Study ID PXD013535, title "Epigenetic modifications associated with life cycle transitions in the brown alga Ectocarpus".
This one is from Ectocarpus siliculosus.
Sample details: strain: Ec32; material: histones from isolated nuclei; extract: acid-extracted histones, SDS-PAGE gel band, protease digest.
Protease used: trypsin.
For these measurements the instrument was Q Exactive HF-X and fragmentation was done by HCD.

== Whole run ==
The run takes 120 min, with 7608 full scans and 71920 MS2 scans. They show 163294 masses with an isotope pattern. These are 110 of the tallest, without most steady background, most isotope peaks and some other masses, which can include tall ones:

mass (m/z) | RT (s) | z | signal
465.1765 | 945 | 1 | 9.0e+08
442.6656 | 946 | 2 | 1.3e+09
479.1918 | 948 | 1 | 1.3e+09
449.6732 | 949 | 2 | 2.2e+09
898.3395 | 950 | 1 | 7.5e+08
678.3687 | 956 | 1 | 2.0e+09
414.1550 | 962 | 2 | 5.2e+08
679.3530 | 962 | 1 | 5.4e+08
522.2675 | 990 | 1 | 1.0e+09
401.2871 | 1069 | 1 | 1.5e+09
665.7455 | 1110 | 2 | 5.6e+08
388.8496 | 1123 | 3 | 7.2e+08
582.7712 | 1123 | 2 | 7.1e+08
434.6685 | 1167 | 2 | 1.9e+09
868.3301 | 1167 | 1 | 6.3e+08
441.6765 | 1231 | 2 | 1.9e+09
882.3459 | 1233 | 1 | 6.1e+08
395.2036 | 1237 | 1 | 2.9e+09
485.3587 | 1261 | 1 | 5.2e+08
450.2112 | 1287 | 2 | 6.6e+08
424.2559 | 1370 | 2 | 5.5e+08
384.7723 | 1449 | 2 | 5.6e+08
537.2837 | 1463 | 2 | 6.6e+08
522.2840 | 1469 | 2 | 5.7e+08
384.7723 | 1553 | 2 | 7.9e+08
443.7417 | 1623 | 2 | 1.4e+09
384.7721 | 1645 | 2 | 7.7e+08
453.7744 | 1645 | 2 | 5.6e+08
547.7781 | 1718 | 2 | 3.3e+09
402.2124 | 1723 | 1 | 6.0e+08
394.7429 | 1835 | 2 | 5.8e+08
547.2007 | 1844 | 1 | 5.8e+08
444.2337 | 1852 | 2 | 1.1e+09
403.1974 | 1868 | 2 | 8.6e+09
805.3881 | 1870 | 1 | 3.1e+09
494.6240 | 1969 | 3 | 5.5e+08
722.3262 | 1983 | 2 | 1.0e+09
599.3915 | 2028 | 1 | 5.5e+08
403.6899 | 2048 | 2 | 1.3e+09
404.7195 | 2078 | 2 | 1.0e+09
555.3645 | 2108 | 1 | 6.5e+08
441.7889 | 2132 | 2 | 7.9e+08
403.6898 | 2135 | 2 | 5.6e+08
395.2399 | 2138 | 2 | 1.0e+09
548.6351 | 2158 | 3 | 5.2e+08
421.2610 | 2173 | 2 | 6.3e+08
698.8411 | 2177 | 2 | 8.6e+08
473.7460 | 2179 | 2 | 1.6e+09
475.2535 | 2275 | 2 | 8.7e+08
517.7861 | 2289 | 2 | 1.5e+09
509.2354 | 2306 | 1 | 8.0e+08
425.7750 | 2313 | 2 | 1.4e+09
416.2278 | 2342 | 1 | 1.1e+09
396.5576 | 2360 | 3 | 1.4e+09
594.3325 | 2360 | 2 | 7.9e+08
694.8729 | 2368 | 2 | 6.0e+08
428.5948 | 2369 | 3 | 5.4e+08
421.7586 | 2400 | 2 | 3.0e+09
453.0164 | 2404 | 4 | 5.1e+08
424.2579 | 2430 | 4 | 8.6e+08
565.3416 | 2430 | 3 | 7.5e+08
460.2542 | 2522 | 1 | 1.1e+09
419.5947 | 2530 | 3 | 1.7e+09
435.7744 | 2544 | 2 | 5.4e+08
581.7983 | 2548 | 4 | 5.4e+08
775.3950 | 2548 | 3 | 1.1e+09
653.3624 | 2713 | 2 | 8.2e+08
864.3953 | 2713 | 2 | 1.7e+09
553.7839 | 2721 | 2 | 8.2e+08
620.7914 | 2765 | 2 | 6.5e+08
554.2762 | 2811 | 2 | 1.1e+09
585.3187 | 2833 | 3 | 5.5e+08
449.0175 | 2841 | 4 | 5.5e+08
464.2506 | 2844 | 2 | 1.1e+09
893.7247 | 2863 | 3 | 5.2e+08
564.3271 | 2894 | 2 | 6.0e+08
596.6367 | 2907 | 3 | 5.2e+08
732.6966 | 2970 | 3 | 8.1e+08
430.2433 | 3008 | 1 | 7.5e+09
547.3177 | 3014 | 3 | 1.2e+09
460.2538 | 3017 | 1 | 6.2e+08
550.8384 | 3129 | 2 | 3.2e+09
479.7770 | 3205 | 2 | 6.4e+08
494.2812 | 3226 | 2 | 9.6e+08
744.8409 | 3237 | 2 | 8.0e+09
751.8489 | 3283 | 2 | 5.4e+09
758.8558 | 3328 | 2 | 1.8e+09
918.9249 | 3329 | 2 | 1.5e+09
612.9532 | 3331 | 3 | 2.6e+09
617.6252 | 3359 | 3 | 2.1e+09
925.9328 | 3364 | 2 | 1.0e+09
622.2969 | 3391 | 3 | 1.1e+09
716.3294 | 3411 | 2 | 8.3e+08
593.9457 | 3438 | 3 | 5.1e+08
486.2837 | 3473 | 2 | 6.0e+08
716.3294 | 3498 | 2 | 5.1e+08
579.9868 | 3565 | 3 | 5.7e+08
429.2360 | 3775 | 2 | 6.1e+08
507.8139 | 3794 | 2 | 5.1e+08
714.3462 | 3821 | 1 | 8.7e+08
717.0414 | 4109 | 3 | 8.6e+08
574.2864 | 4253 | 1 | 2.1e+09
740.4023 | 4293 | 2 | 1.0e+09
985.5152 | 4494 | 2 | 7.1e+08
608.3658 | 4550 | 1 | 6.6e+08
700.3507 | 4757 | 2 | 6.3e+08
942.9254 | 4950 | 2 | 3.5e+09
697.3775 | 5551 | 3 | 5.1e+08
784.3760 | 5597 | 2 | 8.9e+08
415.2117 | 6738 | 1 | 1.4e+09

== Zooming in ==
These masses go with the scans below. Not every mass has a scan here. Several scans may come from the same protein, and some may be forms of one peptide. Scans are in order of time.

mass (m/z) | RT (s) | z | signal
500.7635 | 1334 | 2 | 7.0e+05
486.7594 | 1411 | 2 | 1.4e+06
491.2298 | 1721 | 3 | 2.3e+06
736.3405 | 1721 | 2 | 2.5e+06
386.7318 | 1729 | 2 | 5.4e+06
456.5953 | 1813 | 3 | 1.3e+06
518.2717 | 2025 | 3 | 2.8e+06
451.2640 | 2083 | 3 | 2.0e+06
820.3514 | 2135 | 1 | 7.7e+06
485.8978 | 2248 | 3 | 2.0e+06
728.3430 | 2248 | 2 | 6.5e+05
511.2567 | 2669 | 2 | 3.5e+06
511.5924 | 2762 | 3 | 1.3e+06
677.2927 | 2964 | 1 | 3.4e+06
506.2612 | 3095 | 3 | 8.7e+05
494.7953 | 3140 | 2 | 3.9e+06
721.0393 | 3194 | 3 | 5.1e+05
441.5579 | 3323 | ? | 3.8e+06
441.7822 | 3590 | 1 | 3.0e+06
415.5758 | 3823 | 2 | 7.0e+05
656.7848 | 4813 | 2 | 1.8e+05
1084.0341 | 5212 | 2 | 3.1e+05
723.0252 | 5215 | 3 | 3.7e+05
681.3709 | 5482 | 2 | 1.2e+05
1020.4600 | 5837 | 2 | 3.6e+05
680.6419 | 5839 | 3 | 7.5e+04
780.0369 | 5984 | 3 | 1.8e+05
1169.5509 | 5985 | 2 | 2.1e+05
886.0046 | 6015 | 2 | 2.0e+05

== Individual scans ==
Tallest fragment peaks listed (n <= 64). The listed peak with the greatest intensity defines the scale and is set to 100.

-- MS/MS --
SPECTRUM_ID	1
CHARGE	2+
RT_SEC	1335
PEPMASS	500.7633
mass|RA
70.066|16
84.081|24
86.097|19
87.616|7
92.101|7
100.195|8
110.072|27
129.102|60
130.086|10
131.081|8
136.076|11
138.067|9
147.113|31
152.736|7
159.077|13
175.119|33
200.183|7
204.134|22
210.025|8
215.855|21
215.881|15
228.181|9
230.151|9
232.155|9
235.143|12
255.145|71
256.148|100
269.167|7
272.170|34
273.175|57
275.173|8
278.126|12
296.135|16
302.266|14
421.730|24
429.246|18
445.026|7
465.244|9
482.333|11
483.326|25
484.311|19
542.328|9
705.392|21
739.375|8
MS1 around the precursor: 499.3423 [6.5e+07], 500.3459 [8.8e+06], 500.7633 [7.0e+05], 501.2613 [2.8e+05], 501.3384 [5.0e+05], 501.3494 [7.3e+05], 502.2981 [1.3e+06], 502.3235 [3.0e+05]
Annotation: 147.113 y1 +K | 204.134 y2 +G | 275.173 y3 +A | 429.246 y5 +GP | 542.328 y6 +L | 705.392 y7 +Y | 421.730 y8 2+ +H | 465.244 y9 2+ +S | 159.077 b2 +AS | 296.135 b3 +H | 129.102 y1-H2O | 130.086 y1-NH3 | 278.126 b3-H2O | 131.081 a2 | 70.066 P immonium | 84.081 K-NH3 immonium | 86.097 L/I immonium | 110.072 H immonium | 136.076 Y immonium
Sequences that fit:
- ASHYLGPAGK, 99%

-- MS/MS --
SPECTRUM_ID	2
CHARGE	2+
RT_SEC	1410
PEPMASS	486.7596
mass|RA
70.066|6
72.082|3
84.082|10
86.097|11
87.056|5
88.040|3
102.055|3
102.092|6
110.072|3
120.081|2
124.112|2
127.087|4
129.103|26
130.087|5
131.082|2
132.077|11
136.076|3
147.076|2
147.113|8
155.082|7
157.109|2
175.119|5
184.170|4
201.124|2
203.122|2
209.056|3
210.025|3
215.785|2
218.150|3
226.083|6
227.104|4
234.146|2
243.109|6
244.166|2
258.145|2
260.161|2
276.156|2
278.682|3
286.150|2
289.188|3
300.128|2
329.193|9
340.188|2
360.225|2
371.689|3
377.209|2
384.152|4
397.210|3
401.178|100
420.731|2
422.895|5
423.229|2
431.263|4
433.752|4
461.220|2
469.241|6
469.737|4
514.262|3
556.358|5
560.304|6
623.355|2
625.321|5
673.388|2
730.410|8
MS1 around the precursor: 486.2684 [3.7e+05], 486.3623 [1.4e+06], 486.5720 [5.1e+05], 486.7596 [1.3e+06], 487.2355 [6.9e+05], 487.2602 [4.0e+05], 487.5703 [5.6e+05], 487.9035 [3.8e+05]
Annotation: 147.113 y1 +K | 218.150 y2 +A | 289.188 y3 +A | 360.225 y4 +A | 431.263 y5 +A | 560.304 y6 +E | 673.388 y7 +I | 730.410 y8 +G | 243.109 b2 +NQ | 300.128 b3 +G | 129.103 y1-H2O | 130.087 y1-NH3 | 201.124 y2-NH3 | 420.731 y9-H2O 2+ | 226.083 b2-NH3 | 87.056 a1 | 84.082 K-NH3 immonium | 86.097 L/I immonium | 102.055 E immonium
Sequences that fit:
- NQGIEAAAAK, 99%

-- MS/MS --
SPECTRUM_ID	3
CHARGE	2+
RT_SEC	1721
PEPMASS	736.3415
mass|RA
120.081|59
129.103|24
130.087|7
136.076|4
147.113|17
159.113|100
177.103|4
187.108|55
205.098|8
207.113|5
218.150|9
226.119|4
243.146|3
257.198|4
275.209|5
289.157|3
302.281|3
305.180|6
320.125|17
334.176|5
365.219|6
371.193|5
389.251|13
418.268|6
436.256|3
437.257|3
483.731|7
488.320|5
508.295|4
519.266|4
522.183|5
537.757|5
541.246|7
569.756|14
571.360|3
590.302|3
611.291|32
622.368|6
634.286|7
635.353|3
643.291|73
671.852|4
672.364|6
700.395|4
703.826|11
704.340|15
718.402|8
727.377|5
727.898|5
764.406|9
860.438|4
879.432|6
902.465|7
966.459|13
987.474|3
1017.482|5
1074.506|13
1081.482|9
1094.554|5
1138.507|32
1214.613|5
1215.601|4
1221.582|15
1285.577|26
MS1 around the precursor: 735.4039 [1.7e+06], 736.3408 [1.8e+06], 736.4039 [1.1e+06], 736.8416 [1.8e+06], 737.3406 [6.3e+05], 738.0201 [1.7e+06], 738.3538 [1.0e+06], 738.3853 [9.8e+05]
Annotation: 147.113 y1 +K | 275.209 y2 +K | 389.251 y3 +N | 488.320 y4 +V | 635.353 y5 +M[Oxidation] | 764.406 y6 +E | 879.432 y7 +D | 966.459 y8 +S | 483.731 y8 2+ | 1081.482 y9 +D | 541.246 y9 2+ | 1138.507 y10 +G | 569.756 y10 2+ | 1285.577 y11 +F | 643.291 y11 2+ | 187.108 b2 +SV | 334.176 b3 +F | 129.103 y1-H2O | 130.087 y1-NH3 | 257.198 y2-H2O | 571.360 y5-CH4SO | 700.395 y6-CH4SO | 902.465 y8-CH4SO | 1017.482 y9-CH4SO | 1074.506 y10-CH4SO | 537.757 y10-CH4SO 2+ | 1221.582 y11-CH4SO | 611.291 y11-CH4SO 2+ | 634.286 y11-H2O 2+ | 159.113 a2 | 704.340 precursor-CH4SO 2+ | 177.103 FG-CO internal | 205.098 FG internal | 243.146 NK internal | 320.125 FGD internal | 120.081 F immonium
Sequences that fit:
- SVFGDSDEM[Oxidation]VNKK, 99%

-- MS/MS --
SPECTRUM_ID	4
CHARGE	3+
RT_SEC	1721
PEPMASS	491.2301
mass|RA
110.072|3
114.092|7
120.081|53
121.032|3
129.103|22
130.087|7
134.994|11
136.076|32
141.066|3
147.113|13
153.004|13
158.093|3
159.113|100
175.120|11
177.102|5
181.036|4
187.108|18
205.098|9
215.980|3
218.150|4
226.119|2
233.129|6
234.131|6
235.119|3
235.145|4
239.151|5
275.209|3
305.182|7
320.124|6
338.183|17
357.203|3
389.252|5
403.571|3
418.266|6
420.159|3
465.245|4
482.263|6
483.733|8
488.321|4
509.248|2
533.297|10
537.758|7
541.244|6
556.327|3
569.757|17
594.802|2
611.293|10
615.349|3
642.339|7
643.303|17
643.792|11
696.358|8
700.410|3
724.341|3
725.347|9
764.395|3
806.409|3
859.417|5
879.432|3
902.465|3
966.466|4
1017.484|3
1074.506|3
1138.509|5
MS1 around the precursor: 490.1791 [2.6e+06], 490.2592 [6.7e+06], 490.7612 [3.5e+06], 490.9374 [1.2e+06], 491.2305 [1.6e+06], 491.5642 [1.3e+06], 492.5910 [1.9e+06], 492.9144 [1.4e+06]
Same neutral mass as scan 3, at another charge and at about the same time. The peaks in common include scan 3's y4, y6, y7, y8, y8 2+, y9 2+, y10 and y10 2+.
Annotation: 147.113 y1 +K | 275.209 y2 +K | 389.252 y3 +N | 488.321 y4 +V | 764.395 y6 +EM[Oxidation] | 879.432 y7 +D | 966.466 y8 +S | 483.733 y8 2+ | 541.244 y9 2+ +D | 1138.509 y10 +G | 569.757 y10 2+ | 187.108 b2 +SV | 129.103 y1-H2O | 130.087 y1-NH3 | 902.465 y8-CH4SO | 1017.484 y9-CH4SO | 509.248 y9-CH4SO 2+ | 1074.506 y10-CH4SO | 537.758 y10-CH4SO 2+ | 159.113 a2 | 177.102 FG-CO internal | 205.098 FG internal | 320.124 FGD internal | 120.081 F immonium
Sequences that fit:
- SVFGDSDEM[Oxidation]VNKK, 99%

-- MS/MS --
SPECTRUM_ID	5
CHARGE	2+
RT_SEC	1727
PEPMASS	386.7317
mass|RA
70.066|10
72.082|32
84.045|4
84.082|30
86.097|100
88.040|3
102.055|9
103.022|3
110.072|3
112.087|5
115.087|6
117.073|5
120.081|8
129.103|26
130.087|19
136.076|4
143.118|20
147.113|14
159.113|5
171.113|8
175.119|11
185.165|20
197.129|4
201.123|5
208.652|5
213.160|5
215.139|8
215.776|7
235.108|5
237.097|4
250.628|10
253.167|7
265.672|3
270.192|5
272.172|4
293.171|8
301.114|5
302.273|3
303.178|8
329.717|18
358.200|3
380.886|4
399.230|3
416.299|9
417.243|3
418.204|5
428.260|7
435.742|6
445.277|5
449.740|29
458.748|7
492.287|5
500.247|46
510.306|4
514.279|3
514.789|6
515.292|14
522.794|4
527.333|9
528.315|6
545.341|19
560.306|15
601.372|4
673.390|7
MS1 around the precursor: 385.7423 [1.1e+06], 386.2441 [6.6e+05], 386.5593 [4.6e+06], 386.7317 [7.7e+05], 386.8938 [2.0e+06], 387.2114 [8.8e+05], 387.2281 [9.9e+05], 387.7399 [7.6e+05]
Annotation: 147.113 y1 +K | 445.277 y4 +QGL | 560.306 y5 +D | 673.390 y6 +L | 213.160 b2 +VL | 129.103 y1-H2O | 130.087 y1-NH3 | 185.165 a2 | 301.114 DQG internal | 72.082 V immonium | 84.045 Q-NH3 immonium | 84.082 K-NH3 immonium | 86.097 L/I immonium | 88.040 D immonium
Sequences that fit:
- VLDQGLK, 95%

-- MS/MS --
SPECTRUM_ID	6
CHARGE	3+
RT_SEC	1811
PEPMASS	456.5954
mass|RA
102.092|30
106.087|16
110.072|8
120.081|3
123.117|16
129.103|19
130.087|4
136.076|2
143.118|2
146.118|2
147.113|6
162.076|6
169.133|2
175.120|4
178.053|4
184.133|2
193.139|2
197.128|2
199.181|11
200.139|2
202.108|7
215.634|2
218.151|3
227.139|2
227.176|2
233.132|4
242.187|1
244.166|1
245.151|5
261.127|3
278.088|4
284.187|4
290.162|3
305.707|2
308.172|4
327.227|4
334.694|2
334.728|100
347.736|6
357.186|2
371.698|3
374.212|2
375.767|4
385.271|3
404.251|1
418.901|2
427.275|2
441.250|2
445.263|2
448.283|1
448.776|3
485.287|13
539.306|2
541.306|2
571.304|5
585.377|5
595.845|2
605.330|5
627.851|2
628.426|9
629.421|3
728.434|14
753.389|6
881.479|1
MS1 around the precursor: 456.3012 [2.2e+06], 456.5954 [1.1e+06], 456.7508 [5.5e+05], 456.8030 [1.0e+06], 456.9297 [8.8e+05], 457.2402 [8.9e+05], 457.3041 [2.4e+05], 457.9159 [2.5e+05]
Annotation: 147.113 y1 +K | 218.151 y2 +A | 404.251 y4 +SV | 541.306 y5 +H | 753.389 y7 +PD | 881.479 y8 +K | 441.250 y8 2+ | 571.304 y10 2+ +M[Oxidation]I | 627.851 y11 2+ +L | 418.901 y11 3+ | 227.176 b2 +LL | 374.212 b3 +M[Oxidation] | 129.103 y1-H2O | 130.087 y1-NH3 | 200.139 y2-H2O | 539.306 y10-CH4SO 2+ | 199.181 a2 | 110.072 H immonium
Sequences that fit:
- LLM[Oxidation]IKPDHSVAK, 90%

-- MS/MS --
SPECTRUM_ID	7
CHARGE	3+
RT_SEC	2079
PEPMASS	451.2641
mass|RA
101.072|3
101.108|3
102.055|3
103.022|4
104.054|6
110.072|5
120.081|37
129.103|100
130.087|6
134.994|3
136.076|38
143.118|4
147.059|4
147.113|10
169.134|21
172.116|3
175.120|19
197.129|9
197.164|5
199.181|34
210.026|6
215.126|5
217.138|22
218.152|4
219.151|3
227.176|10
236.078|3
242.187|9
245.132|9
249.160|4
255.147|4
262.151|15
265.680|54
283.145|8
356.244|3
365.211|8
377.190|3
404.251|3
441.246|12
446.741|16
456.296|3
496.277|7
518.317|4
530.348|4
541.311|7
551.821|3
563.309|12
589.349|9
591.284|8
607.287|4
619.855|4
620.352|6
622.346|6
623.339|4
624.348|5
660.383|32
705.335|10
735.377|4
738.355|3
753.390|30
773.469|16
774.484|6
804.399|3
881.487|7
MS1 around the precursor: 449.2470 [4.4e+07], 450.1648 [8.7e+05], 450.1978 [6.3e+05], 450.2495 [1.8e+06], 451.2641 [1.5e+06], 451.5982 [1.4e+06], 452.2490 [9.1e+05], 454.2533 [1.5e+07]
Compared with scan 6, this peptide measures about 15.99 Da lighter. Recurring here: that scan's b2, y1, y2, y4, y5, y7, y8 and y8 2+. Moved by the same mass, divided by the ion's charge: that scan's y10 2+ to 563.309, y11 2+ to 619.855.
Annotation: 147.113 y1 +K | 218.152 y2 +A | 404.251 y4 +SV | 541.311 y5 +H | 753.390 y7 +PD | 881.487 y8 +K | 441.246 y8 2+ | 563.309 y10 2+ +MI | 619.855 y11 2+ +L | 227.176 b2 +LL | 129.103 y1-H2O | 130.087 y1-NH3 | 262.151 y5-H2O 2+ | 735.377 y7-H2O | 199.181 a2 | 607.287 PDHSVA internal | 101.108 K immonium | 104.054 M immonium | 110.072 H immonium | 620.352 y11 2+ M+1
Sequences that fit:
- LLMIKPDHSVAK, 99%

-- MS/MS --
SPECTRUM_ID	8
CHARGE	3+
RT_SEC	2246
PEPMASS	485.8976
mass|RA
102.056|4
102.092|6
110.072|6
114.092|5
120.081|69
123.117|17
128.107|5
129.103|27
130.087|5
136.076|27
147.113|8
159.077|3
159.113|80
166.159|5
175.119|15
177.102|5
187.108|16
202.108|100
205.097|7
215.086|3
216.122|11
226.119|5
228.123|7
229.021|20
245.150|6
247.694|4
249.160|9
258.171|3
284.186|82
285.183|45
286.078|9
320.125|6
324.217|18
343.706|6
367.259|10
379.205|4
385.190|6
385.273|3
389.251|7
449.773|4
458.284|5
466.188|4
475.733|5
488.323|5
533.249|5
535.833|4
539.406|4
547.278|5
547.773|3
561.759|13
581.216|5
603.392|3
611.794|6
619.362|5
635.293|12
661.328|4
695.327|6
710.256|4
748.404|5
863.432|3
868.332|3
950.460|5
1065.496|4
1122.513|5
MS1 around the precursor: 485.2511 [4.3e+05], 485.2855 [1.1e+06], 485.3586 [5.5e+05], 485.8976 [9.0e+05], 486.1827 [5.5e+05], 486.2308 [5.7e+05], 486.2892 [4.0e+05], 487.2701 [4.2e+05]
Compared with scan 3, the neutral mass is about 16.00 Da lighter. The peaks in common include that scan's b2, y1, y3 and y4. Moved by the same mass, divided by the ion's charge: that scan's y5 to 619.362, y6 to 748.404, y7 to 863.432, y8 to 950.460, y8 2+ to 475.733.
Annotation: 147.113 y1 +K | 389.251 y3 +NK | 488.323 y4 +V | 619.362 y5 +M | 748.404 y6 +E | 863.432 y7 +D | 950.460 y8 +S | 475.733 y8 2+ | 1065.496 y9 +D | 533.249 y9 2+ | 1122.513 y10 +G | 561.759 y10 2+ | 635.293 y11 2+ +F | 187.108 b2 +SV | 129.103 y1-H2O | 130.087 y1-NH3 | 159.113 a2 | 320.125 FGD internal | 102.056 E immonium | 120.081 F immonium
Sequences that fit:
- SVFGDSDEMVNKK, 99%

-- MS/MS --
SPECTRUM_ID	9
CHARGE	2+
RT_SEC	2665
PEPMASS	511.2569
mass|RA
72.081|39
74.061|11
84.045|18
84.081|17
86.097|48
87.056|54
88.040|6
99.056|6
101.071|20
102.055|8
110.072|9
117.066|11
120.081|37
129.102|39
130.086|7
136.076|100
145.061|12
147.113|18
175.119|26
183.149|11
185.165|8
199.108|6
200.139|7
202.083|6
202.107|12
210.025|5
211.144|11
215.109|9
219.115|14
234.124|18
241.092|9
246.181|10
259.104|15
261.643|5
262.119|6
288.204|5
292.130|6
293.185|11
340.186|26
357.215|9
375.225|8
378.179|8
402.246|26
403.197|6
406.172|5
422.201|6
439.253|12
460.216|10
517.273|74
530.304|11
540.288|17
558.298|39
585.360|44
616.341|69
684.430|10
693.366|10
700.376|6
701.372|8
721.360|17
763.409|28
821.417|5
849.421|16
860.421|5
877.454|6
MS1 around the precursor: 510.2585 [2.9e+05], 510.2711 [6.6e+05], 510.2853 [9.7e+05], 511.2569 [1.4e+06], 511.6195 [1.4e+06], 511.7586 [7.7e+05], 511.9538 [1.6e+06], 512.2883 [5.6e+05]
Annotation: 175.119 y1 +R | 288.204 y2 +L | 402.246 y3 +N | 517.273 y4 +D | 616.341 y5 +V | 763.409 y6 +F | 877.454 y7 +N | 145.061 b2 +GS | 259.104 b3 +N | 406.172 b4 +F | 860.421 y7-NH3 | 241.092 b3-H2O | 117.066 a2 | 378.179 a4 | 72.081 V immonium | 86.097 L/I immonium | 87.056 N immonium | 88.040 D immonium | 120.081 F immonium
Sequences that fit:
- GSNFVDNLR, 99%

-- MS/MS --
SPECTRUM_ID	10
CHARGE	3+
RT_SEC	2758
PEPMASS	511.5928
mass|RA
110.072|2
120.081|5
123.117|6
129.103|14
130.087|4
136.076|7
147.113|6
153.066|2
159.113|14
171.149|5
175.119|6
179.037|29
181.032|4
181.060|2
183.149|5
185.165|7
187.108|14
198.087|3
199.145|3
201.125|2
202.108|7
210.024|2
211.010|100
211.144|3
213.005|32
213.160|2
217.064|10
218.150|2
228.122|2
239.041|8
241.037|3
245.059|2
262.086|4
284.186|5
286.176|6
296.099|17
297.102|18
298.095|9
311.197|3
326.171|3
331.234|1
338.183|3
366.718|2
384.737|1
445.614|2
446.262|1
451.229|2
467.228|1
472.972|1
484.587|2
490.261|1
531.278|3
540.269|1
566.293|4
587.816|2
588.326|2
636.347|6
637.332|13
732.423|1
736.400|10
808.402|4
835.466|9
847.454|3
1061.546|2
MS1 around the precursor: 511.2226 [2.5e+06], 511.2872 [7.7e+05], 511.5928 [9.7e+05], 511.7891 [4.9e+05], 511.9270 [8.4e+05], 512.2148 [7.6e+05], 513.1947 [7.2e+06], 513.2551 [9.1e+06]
Annotation: 147.113 y1 +K | 218.150 y2 +A | 331.234 y3 +L | 446.262 y4 +D | 732.423 y7 +SAK | 366.718 y7 2+ | 847.454 y8 +D | 1061.546 y10 +DV | 531.278 y10 2+ | 587.816 y11 2+ +L | 636.347 y12 2+ +P | 262.086 b2 +M[Oxidation]N | 129.103 y1-H2O | 130.087 y1-NH3 | 201.125 y2-NH3 | 198.087 b2-CH4SO | 245.059 b2-NH3 | 490.261 precursor-CH4SO 3+
Sequences that fit:
- M[Oxidation]NPLDVDSAKDLAK, 90%

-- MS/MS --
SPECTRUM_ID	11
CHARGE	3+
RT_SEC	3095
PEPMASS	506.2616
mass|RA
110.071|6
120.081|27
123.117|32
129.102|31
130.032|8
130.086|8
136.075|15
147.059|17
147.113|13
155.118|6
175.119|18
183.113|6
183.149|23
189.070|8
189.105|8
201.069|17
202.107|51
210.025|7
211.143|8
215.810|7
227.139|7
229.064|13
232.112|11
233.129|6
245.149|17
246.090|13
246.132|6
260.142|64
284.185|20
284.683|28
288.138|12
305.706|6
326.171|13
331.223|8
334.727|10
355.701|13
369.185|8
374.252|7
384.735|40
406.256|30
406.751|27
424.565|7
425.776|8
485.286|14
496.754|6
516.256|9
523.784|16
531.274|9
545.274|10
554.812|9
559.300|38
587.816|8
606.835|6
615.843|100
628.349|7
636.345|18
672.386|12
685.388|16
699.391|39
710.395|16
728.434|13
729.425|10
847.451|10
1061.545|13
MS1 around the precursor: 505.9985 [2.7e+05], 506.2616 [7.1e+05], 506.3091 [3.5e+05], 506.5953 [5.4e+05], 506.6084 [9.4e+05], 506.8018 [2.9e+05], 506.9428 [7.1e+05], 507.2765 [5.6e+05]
Compared with scan 10, this peptide measures about 15.99 Da lighter. Shared peaks include scan 10's y1, y8, y10, y10 2+, y11 2+ and y12 2+. Moved by the same mass: that scan's b2 to 246.090.
Annotation: 147.113 y1 +K | 847.451 y8 | 1061.545 y10 +DV | 531.274 y10 2+ | 587.816 y11 2+ +L | 636.345 y12 2+ +P | 424.565 y12 3+ | 246.090 b2 +MN | 129.102 y1-H2O | 130.086 y1-NH3 | 229.064 b2-NH3
Sequences that fit:
- MNPLDVDSAKDLAK, 90%

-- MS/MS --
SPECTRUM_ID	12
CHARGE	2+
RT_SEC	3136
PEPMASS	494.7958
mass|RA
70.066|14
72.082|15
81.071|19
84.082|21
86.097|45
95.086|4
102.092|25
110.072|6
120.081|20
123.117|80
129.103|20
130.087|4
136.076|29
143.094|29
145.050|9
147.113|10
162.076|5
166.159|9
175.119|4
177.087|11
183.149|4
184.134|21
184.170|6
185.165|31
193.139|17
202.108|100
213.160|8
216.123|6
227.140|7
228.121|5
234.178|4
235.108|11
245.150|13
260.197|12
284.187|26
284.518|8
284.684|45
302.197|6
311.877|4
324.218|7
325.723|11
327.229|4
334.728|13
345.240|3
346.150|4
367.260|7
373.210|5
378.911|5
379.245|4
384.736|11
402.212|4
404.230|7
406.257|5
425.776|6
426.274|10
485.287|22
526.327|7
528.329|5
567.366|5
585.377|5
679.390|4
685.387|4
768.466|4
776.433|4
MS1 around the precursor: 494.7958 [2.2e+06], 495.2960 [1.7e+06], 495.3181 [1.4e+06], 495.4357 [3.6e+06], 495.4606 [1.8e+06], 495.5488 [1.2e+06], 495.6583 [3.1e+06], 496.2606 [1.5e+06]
Annotation: 177.087 y2 +SA | 373.210 y4 +PV | 776.433 y8 | 213.160 b2 +IV | 185.165 a2 | 70.066 P immonium | 72.082 V immonium | 84.082 K-NH3 immonium | 86.097 L/I immonium | 120.081 F immonium
Sequences that fit:
- IVGFKAPVSA, 90%

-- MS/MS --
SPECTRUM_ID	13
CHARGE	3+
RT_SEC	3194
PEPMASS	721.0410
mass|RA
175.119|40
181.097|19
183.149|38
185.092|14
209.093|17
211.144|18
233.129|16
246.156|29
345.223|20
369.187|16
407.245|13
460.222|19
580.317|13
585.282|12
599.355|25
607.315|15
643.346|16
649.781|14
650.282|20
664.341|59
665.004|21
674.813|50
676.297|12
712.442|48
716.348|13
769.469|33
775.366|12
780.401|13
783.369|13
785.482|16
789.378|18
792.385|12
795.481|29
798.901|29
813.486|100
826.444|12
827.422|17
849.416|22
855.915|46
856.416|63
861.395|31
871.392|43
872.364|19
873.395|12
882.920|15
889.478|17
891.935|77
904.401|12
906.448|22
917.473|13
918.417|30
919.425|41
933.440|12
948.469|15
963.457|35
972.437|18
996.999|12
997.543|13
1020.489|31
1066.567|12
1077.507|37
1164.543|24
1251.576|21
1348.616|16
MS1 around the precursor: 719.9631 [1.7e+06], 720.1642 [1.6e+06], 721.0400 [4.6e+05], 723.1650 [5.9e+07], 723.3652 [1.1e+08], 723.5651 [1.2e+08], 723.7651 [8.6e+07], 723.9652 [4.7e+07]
Annotation: 175.119 y1 +R | 246.156 y2 +A | 345.223 y3 +V | 607.315 y5 +FD | 664.341 y6 +G | 792.385 y7 +Q | 849.416 y8 +G | 906.448 y9 +G | 963.457 y10 +G | 1020.489 y11 +G | 1077.507 y12 +G | 1164.543 y13 +S | 1251.576 y14 +S | 1348.616 y15 +P | 674.813 y15 2+ | 599.355 b5 | 712.442 b6 +L | 813.486 b7 +T | 407.245 b7 2+ | 775.366 y7-NH3 | 716.348 y16-H2O 2+ | 795.481 b7-H2O | 785.482 a7 | 185.092 PS internal
Sequences that fit:
- LRSELLTPSSGGGGGQGFDVAR, 99%

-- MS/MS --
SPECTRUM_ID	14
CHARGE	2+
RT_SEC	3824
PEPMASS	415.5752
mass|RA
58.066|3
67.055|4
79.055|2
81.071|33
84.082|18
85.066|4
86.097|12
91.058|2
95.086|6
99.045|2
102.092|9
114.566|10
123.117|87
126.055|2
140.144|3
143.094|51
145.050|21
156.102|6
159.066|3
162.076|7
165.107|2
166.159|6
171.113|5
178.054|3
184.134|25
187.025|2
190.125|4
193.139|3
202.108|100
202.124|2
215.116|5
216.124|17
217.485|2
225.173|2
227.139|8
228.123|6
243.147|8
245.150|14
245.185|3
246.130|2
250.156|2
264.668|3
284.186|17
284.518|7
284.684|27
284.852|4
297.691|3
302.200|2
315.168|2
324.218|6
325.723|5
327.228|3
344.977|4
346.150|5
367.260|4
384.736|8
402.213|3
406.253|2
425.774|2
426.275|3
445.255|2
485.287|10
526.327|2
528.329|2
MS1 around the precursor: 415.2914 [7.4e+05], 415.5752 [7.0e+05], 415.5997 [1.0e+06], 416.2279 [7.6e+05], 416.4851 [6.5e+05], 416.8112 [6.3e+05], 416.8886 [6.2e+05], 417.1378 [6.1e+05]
Annotation: none
Sequences that fit: no reliable match

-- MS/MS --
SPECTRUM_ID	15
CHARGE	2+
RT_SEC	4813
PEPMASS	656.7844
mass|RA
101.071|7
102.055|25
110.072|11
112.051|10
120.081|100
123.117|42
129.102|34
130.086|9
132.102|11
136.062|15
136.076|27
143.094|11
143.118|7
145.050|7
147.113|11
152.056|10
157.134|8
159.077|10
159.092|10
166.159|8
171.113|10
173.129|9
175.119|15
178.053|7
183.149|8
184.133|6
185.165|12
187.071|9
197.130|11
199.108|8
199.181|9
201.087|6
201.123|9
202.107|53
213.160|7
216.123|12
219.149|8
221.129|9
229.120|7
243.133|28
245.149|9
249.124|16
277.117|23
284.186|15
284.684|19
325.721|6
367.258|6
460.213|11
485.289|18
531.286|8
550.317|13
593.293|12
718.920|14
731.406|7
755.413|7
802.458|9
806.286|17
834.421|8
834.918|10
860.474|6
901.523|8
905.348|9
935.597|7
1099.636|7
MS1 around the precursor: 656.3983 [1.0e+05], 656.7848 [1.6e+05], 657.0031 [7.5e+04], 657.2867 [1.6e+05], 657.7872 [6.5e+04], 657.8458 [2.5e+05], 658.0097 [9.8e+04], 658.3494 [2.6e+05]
Annotation: 132.102 y1 +L | 806.286 b7 | 905.348 b8 +V | 243.133 y2-H2O | 102.055 E immonium | 120.081 F immonium
Sequences that fit:
- VM[Oxidation]EDGEEVFEL, 55%

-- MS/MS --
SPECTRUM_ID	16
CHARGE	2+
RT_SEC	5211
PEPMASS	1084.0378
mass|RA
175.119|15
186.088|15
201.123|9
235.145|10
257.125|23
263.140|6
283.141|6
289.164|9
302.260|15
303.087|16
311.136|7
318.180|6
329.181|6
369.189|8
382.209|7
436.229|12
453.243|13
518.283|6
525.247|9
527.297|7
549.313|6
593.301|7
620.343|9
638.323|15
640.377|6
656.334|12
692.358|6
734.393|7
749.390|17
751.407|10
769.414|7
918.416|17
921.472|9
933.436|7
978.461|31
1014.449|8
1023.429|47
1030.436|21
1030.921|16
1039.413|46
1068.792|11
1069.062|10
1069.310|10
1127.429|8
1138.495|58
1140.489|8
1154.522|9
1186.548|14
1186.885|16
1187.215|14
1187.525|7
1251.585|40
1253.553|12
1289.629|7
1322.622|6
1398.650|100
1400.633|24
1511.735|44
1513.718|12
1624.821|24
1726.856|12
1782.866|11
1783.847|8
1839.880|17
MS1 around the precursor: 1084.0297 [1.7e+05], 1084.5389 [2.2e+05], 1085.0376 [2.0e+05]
Annotation: 175.119 y1 +R | 289.164 y2 +N | 436.229 y3 +F | 549.313 y4 +L | 620.343 y5 +A | 749.390 y6 +E | 978.461 y9 +GGD | 1138.495 y10 +C[Carbamidomethyl] | 1251.585 y11 +L | 1398.650 y12 +F | 1511.735 y13 +I | 1624.821 y14 +L | 1782.866 y16 +GT | 1839.880 y17 +G | 186.088 b2 +GQ | 257.125 b3 +A | 656.334 b8 | 769.414 b9 +I | 311.136 b4-NH3 | 525.247 b7-H2O | 638.323 b8-H2O | 751.407 b9-H2O | 329.181 GGTL internal
Sequences that fit:
- GQAAGGTLIFLC[Carbamidomethyl]GGDEALFNR, 99%

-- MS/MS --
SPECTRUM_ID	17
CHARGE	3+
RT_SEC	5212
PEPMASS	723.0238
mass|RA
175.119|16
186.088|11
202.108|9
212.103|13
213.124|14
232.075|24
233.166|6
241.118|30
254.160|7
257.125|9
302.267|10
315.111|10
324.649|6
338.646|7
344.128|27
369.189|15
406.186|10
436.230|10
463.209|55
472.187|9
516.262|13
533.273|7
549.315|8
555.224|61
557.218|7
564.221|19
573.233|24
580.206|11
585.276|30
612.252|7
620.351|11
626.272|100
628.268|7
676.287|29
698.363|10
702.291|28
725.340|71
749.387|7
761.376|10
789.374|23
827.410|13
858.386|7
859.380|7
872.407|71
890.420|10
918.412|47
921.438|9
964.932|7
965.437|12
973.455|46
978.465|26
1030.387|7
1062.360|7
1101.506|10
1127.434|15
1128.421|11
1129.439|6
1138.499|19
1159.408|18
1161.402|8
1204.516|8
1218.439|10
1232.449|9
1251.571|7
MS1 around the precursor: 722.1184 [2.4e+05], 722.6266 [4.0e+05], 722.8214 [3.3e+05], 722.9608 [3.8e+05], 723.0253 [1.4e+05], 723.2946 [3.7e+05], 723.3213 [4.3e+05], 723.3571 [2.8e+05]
Same neutral mass as scan 16, in a different charge state and at about the same time. Recurring here: that scan's y1, y3, y4, y5, y6, y9, y10 and y11.
Annotation: 175.119 y1 +R | 436.230 y3 +FN | 549.315 y4 +L | 620.351 y5 +A | 749.387 y6 +E | 921.438 y8 +GD | 978.465 y9 +G | 1138.499 y10 +C[Carbamidomethyl] | 1251.571 y11 +L | 186.088 b2 +GQ | 257.125 b3 +A
Sequences that fit:
- GQAAGGTLIFLC[Carbamidomethyl]GGDEALFNR, 90%

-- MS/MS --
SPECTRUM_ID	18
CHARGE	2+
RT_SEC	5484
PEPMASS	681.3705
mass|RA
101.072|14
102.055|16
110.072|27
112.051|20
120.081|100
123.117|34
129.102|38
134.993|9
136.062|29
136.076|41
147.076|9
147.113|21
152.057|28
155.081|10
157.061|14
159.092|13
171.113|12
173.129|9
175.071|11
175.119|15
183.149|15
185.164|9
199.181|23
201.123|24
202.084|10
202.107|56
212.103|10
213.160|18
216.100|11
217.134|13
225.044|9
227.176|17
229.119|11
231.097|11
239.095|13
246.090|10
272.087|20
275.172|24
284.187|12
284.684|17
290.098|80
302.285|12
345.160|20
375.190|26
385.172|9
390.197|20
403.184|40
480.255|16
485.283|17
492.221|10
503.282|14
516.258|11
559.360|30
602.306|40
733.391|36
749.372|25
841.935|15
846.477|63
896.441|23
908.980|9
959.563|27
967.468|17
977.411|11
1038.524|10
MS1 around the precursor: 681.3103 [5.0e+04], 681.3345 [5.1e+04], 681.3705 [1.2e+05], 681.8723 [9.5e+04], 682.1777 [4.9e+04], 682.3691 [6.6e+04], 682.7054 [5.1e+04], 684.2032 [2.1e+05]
Annotation: 147.113 y1 +K | 275.172 y3 +GA | 390.197 y4 +D | 503.282 y5 +L | 733.391 y7 +MV | 846.477 y8 +L | 959.563 y9 +I | 175.071 b2 +SS | 290.098 b3 +D | 403.184 b4 +L | 129.102 y1-H2O | 201.123 y2-NH3 | 157.061 b2-H2O | 272.087 b3-H2O | 385.172 b4-H2O | 147.076 a2 | 375.190 a4
Sequences that fit:
- SSDLILMVLDGAK, 99%

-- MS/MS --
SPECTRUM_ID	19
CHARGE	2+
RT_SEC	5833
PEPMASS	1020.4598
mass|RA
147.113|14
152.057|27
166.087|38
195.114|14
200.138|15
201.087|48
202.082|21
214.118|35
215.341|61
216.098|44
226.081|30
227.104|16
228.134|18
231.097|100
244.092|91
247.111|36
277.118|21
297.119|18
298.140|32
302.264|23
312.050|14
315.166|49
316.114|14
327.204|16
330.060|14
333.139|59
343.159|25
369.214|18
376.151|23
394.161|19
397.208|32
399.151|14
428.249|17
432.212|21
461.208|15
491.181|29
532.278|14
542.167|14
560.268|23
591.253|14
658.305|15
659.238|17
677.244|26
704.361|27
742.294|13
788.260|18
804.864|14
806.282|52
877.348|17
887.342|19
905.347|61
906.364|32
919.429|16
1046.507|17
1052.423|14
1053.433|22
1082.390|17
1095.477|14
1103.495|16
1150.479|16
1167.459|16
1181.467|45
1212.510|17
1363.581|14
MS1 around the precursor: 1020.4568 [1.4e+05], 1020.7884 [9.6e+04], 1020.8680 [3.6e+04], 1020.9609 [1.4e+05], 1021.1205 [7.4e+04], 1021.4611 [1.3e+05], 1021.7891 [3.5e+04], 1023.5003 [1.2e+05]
Annotation: 333.139 y3 +NEA | 432.212 y4 +V | 247.111 b2 +VM[Oxidation] | 376.151 b3 +E | 491.181 b4 +D | 677.244 b6 +GE | 806.282 b7 +E | 905.347 b8 +V | 1052.423 b9 +F | 1181.467 b10 +E | 201.087 y2-H2O | 316.114 y3-NH3 | 659.238 b6-H2O | 887.342 b8-H2O | 1363.581 b12-H2O | 315.166 LSN internal | 327.204 NIV internal | 343.159 VNE internal | 428.249 LSNI internal
Sequences that fit:
- VM[Oxidation]EDGEEVFELSNIVNEA, 99%

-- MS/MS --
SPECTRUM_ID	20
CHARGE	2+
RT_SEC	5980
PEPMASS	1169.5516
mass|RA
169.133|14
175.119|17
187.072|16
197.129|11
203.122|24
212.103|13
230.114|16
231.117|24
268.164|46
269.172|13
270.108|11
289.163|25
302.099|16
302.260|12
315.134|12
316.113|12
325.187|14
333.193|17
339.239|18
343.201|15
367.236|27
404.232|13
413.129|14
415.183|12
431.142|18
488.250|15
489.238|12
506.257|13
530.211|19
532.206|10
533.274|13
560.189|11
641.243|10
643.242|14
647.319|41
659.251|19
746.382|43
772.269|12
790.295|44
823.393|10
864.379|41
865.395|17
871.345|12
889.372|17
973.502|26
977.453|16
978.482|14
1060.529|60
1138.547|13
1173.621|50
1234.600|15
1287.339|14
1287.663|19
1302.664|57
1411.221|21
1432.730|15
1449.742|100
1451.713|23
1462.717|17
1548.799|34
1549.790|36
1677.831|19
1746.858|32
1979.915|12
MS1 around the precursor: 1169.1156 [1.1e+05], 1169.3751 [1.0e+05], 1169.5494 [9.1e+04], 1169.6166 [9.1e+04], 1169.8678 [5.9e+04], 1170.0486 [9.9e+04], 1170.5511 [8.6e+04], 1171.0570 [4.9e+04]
Annotation: 333.193 y2 +WK | 404.232 y3 +A | 533.274 y4 +E | 647.319 y5 +N | 746.382 y6 +V | 973.502 y8 +NI | 1060.529 y9 +S | 1173.621 y10 +L | 1302.664 y11 +E | 1449.742 y12 +F | 1548.799 y13 +V | 1677.831 y14 +E | 231.117 b2 +VM | 532.206 b5 +EDG | 790.295 b7 +EE | 889.372 b8 +V | 1432.730 y12-NH3 | 643.242 b6-H2O | 772.269 b7-H2O | 871.345 b8-H2O | 203.122 a2 | 187.072 GE internal | 302.099 EDG internal | 316.113 GEE internal | 415.183 GEEV internal | 431.142 EDGE internal | 1549.790 y13 M+1
Sequences that fit:
- VMEDGEEVFELSNIVNEAWK, 99%

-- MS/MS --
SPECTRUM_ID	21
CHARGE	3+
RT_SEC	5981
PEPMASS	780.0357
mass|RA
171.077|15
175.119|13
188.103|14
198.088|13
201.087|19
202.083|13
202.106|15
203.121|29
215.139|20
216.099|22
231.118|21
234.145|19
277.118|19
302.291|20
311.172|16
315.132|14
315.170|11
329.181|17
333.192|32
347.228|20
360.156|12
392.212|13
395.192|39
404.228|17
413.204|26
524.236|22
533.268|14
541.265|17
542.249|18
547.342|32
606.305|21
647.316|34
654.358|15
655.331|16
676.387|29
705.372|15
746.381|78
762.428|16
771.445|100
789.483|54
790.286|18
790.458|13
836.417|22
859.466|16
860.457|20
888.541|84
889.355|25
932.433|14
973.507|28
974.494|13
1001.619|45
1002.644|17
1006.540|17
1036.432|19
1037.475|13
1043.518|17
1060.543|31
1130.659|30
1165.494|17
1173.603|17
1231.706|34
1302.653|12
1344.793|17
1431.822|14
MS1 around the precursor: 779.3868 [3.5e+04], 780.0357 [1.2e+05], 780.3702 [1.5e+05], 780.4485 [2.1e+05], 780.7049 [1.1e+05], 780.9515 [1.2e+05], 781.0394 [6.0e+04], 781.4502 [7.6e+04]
Same neutral mass as scan 20, at another charge and at about the same time. Recurring here: scan 20's y2, y3, y4, y5, y6, y8, y9 and y11.
Annotation: 333.192 y2 +WK | 404.228 y3 +A | 533.268 y4 +E | 647.316 y5 +N | 746.381 y6 +V | 859.466 y7 +I | 973.507 y8 +N | 1060.543 y9 +S | 1302.653 y11 +EL | 231.118 b2 +VM | 360.156 b3 +E | 790.286 b7 | 889.355 b8 +V | 1036.432 b9 +F | 1165.494 b10 +E | 1043.518 y9-NH3 | 203.121 a2 | 315.132 NEA internal
Sequences that fit:
- VMEDGEEVFELSNIVNEAWK, 99%

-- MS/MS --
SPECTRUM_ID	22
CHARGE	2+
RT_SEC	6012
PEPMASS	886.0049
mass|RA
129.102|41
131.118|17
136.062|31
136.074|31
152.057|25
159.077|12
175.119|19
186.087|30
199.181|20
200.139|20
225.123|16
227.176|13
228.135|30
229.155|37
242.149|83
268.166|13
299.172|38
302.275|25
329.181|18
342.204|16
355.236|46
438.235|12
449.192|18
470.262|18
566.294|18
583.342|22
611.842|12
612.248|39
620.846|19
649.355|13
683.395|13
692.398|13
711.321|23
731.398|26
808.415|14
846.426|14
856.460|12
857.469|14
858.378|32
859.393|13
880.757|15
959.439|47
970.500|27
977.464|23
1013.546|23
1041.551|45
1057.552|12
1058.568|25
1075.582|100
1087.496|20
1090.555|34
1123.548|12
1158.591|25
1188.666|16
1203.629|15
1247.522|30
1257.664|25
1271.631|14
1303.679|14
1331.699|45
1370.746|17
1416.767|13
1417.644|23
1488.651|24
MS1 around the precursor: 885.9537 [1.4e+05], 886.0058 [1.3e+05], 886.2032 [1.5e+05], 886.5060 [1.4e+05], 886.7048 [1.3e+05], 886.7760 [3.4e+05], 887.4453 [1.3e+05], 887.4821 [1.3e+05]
Annotation: 438.235 y4 | 566.294 y6 +GA | 808.415 y8 +IE | 1075.582 y11 +PGI | 1188.666 y12 +L | 1303.679 y13 +D | 1416.767 y14 +L | 242.149 b2 +IQ | 355.236 b3 +L | 583.342 b5 +LD | 129.102 y1-H2O | 1057.552 y11-H2O | 1058.568 y11-NH3 | 225.123 b2-NH3 | 268.166 LPG internal | 342.204 LLD internal | 470.262 QLLD internal | 136.074 Y immonium
Sequences that fit:
- IQLLDLPGIIEGAAYGK, 99%
Likely co-fragmented peptide: SAIGIGALLMDGLGDTIR/2 at m/z 886.98, with 159.077 b2 | 175.119 y1 | 329.181 b4 | 846.426 y8 | 1090.555 y10 | 1331.699 y13

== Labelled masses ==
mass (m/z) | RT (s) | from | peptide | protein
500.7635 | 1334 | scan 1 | ASHYLGPAGK | gamma
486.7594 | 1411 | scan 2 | NQGIEAAAAK | Imm downregulated 15 (D7G761)
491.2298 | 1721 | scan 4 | SVFGDSDEM[Oxidation]VNKK | TPI
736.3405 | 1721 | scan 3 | SVFGDSDEM[Oxidation]VNKK | TPI
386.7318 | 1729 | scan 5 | VLDQGLK | TPI
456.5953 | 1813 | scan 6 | LLM[Oxidation]IKPDHSVAK | Imm downregulated 15 (D7G761)
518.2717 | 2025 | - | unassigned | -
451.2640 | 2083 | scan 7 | LLMIKPDHSVAK | Imm downregulated 15 (D7G761)
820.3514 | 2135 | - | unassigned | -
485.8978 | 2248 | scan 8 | SVFGDSDEMVNKK | TPI
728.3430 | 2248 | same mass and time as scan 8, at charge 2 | SVFGDSDEMVNKK | TPI
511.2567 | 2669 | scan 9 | GSNFVDNLR | Imm downregulated 15 (D7G761)
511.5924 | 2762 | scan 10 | M[Oxidation]NPLDVDSAKDLAK | TPI
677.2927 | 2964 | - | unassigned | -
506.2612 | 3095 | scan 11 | MNPLDVDSAKDLAK | TPI
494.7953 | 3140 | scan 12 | IVGFKAPVSA | TPI
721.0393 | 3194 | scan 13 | LRSELLTPSSGGGGGQGFDVAR | DRG2
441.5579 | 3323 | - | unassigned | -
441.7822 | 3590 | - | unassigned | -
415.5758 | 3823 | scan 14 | unassigned | -
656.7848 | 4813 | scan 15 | VM[Oxidation]EDGEEVFEL (uncertain) | Imm downregulated 15 (D7G761), if the peptide is right
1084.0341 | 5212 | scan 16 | GQAAGGTLIFLC[Carbamidomethyl]GGDEALFNR | a variant or close relative of gamma
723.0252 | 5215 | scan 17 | GQAAGGTLIFLC[Carbamidomethyl]GGDEALFNR | a variant or close relative of gamma
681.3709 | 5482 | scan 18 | SSDLILMVLDGAK | DRG2
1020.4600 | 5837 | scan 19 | VM[Oxidation]EDGEEVFELSNIVNEA | Imm downregulated 15 (D7G761)
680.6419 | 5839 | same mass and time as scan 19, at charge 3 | VM[Oxidation]EDGEEVFELSNIVNEA | Imm downregulated 15 (D7G761)
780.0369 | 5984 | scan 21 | VMEDGEEVFELSNIVNEAWK | Imm downregulated 15 (D7G761)
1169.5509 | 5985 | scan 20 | VMEDGEEVFELSNIVNEAWK | Imm downregulated 15 (D7G761)
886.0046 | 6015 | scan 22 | IQLLDLPGIIEGAAYGK | DRG2

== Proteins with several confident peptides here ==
- Scans 1, 16 and 17: 2 peptides of Gamma hydroxybutyrate dehydrogenase (gamma, D7FQJ3) or of its close relatives.
- Scans 2, 6, 7, 9, 19, 20 and 21: 5 peptides of Imm downregulated 15 (Esi_0008_0225, D7G761). These scans cover residues 327-346 and 350-380 of its 393 residues. Scan 15 may belong here too.
- Scans 3, 4, 5, 8, 10, 11 and 12: 4 peptides of Triosephosphate isomerase (TPI, D7FSR6). These scans cover residues 58-71, 149-161, 165-171 and 246-255 of its 255 residues.
- Scans 13, 18 and 22: 3 peptides of DRG2, developmentally regulated GTPase 2 (DRG2, D8LAY4). These scans cover residues 37-58, 110-126 and 138-150 of its 404 residues.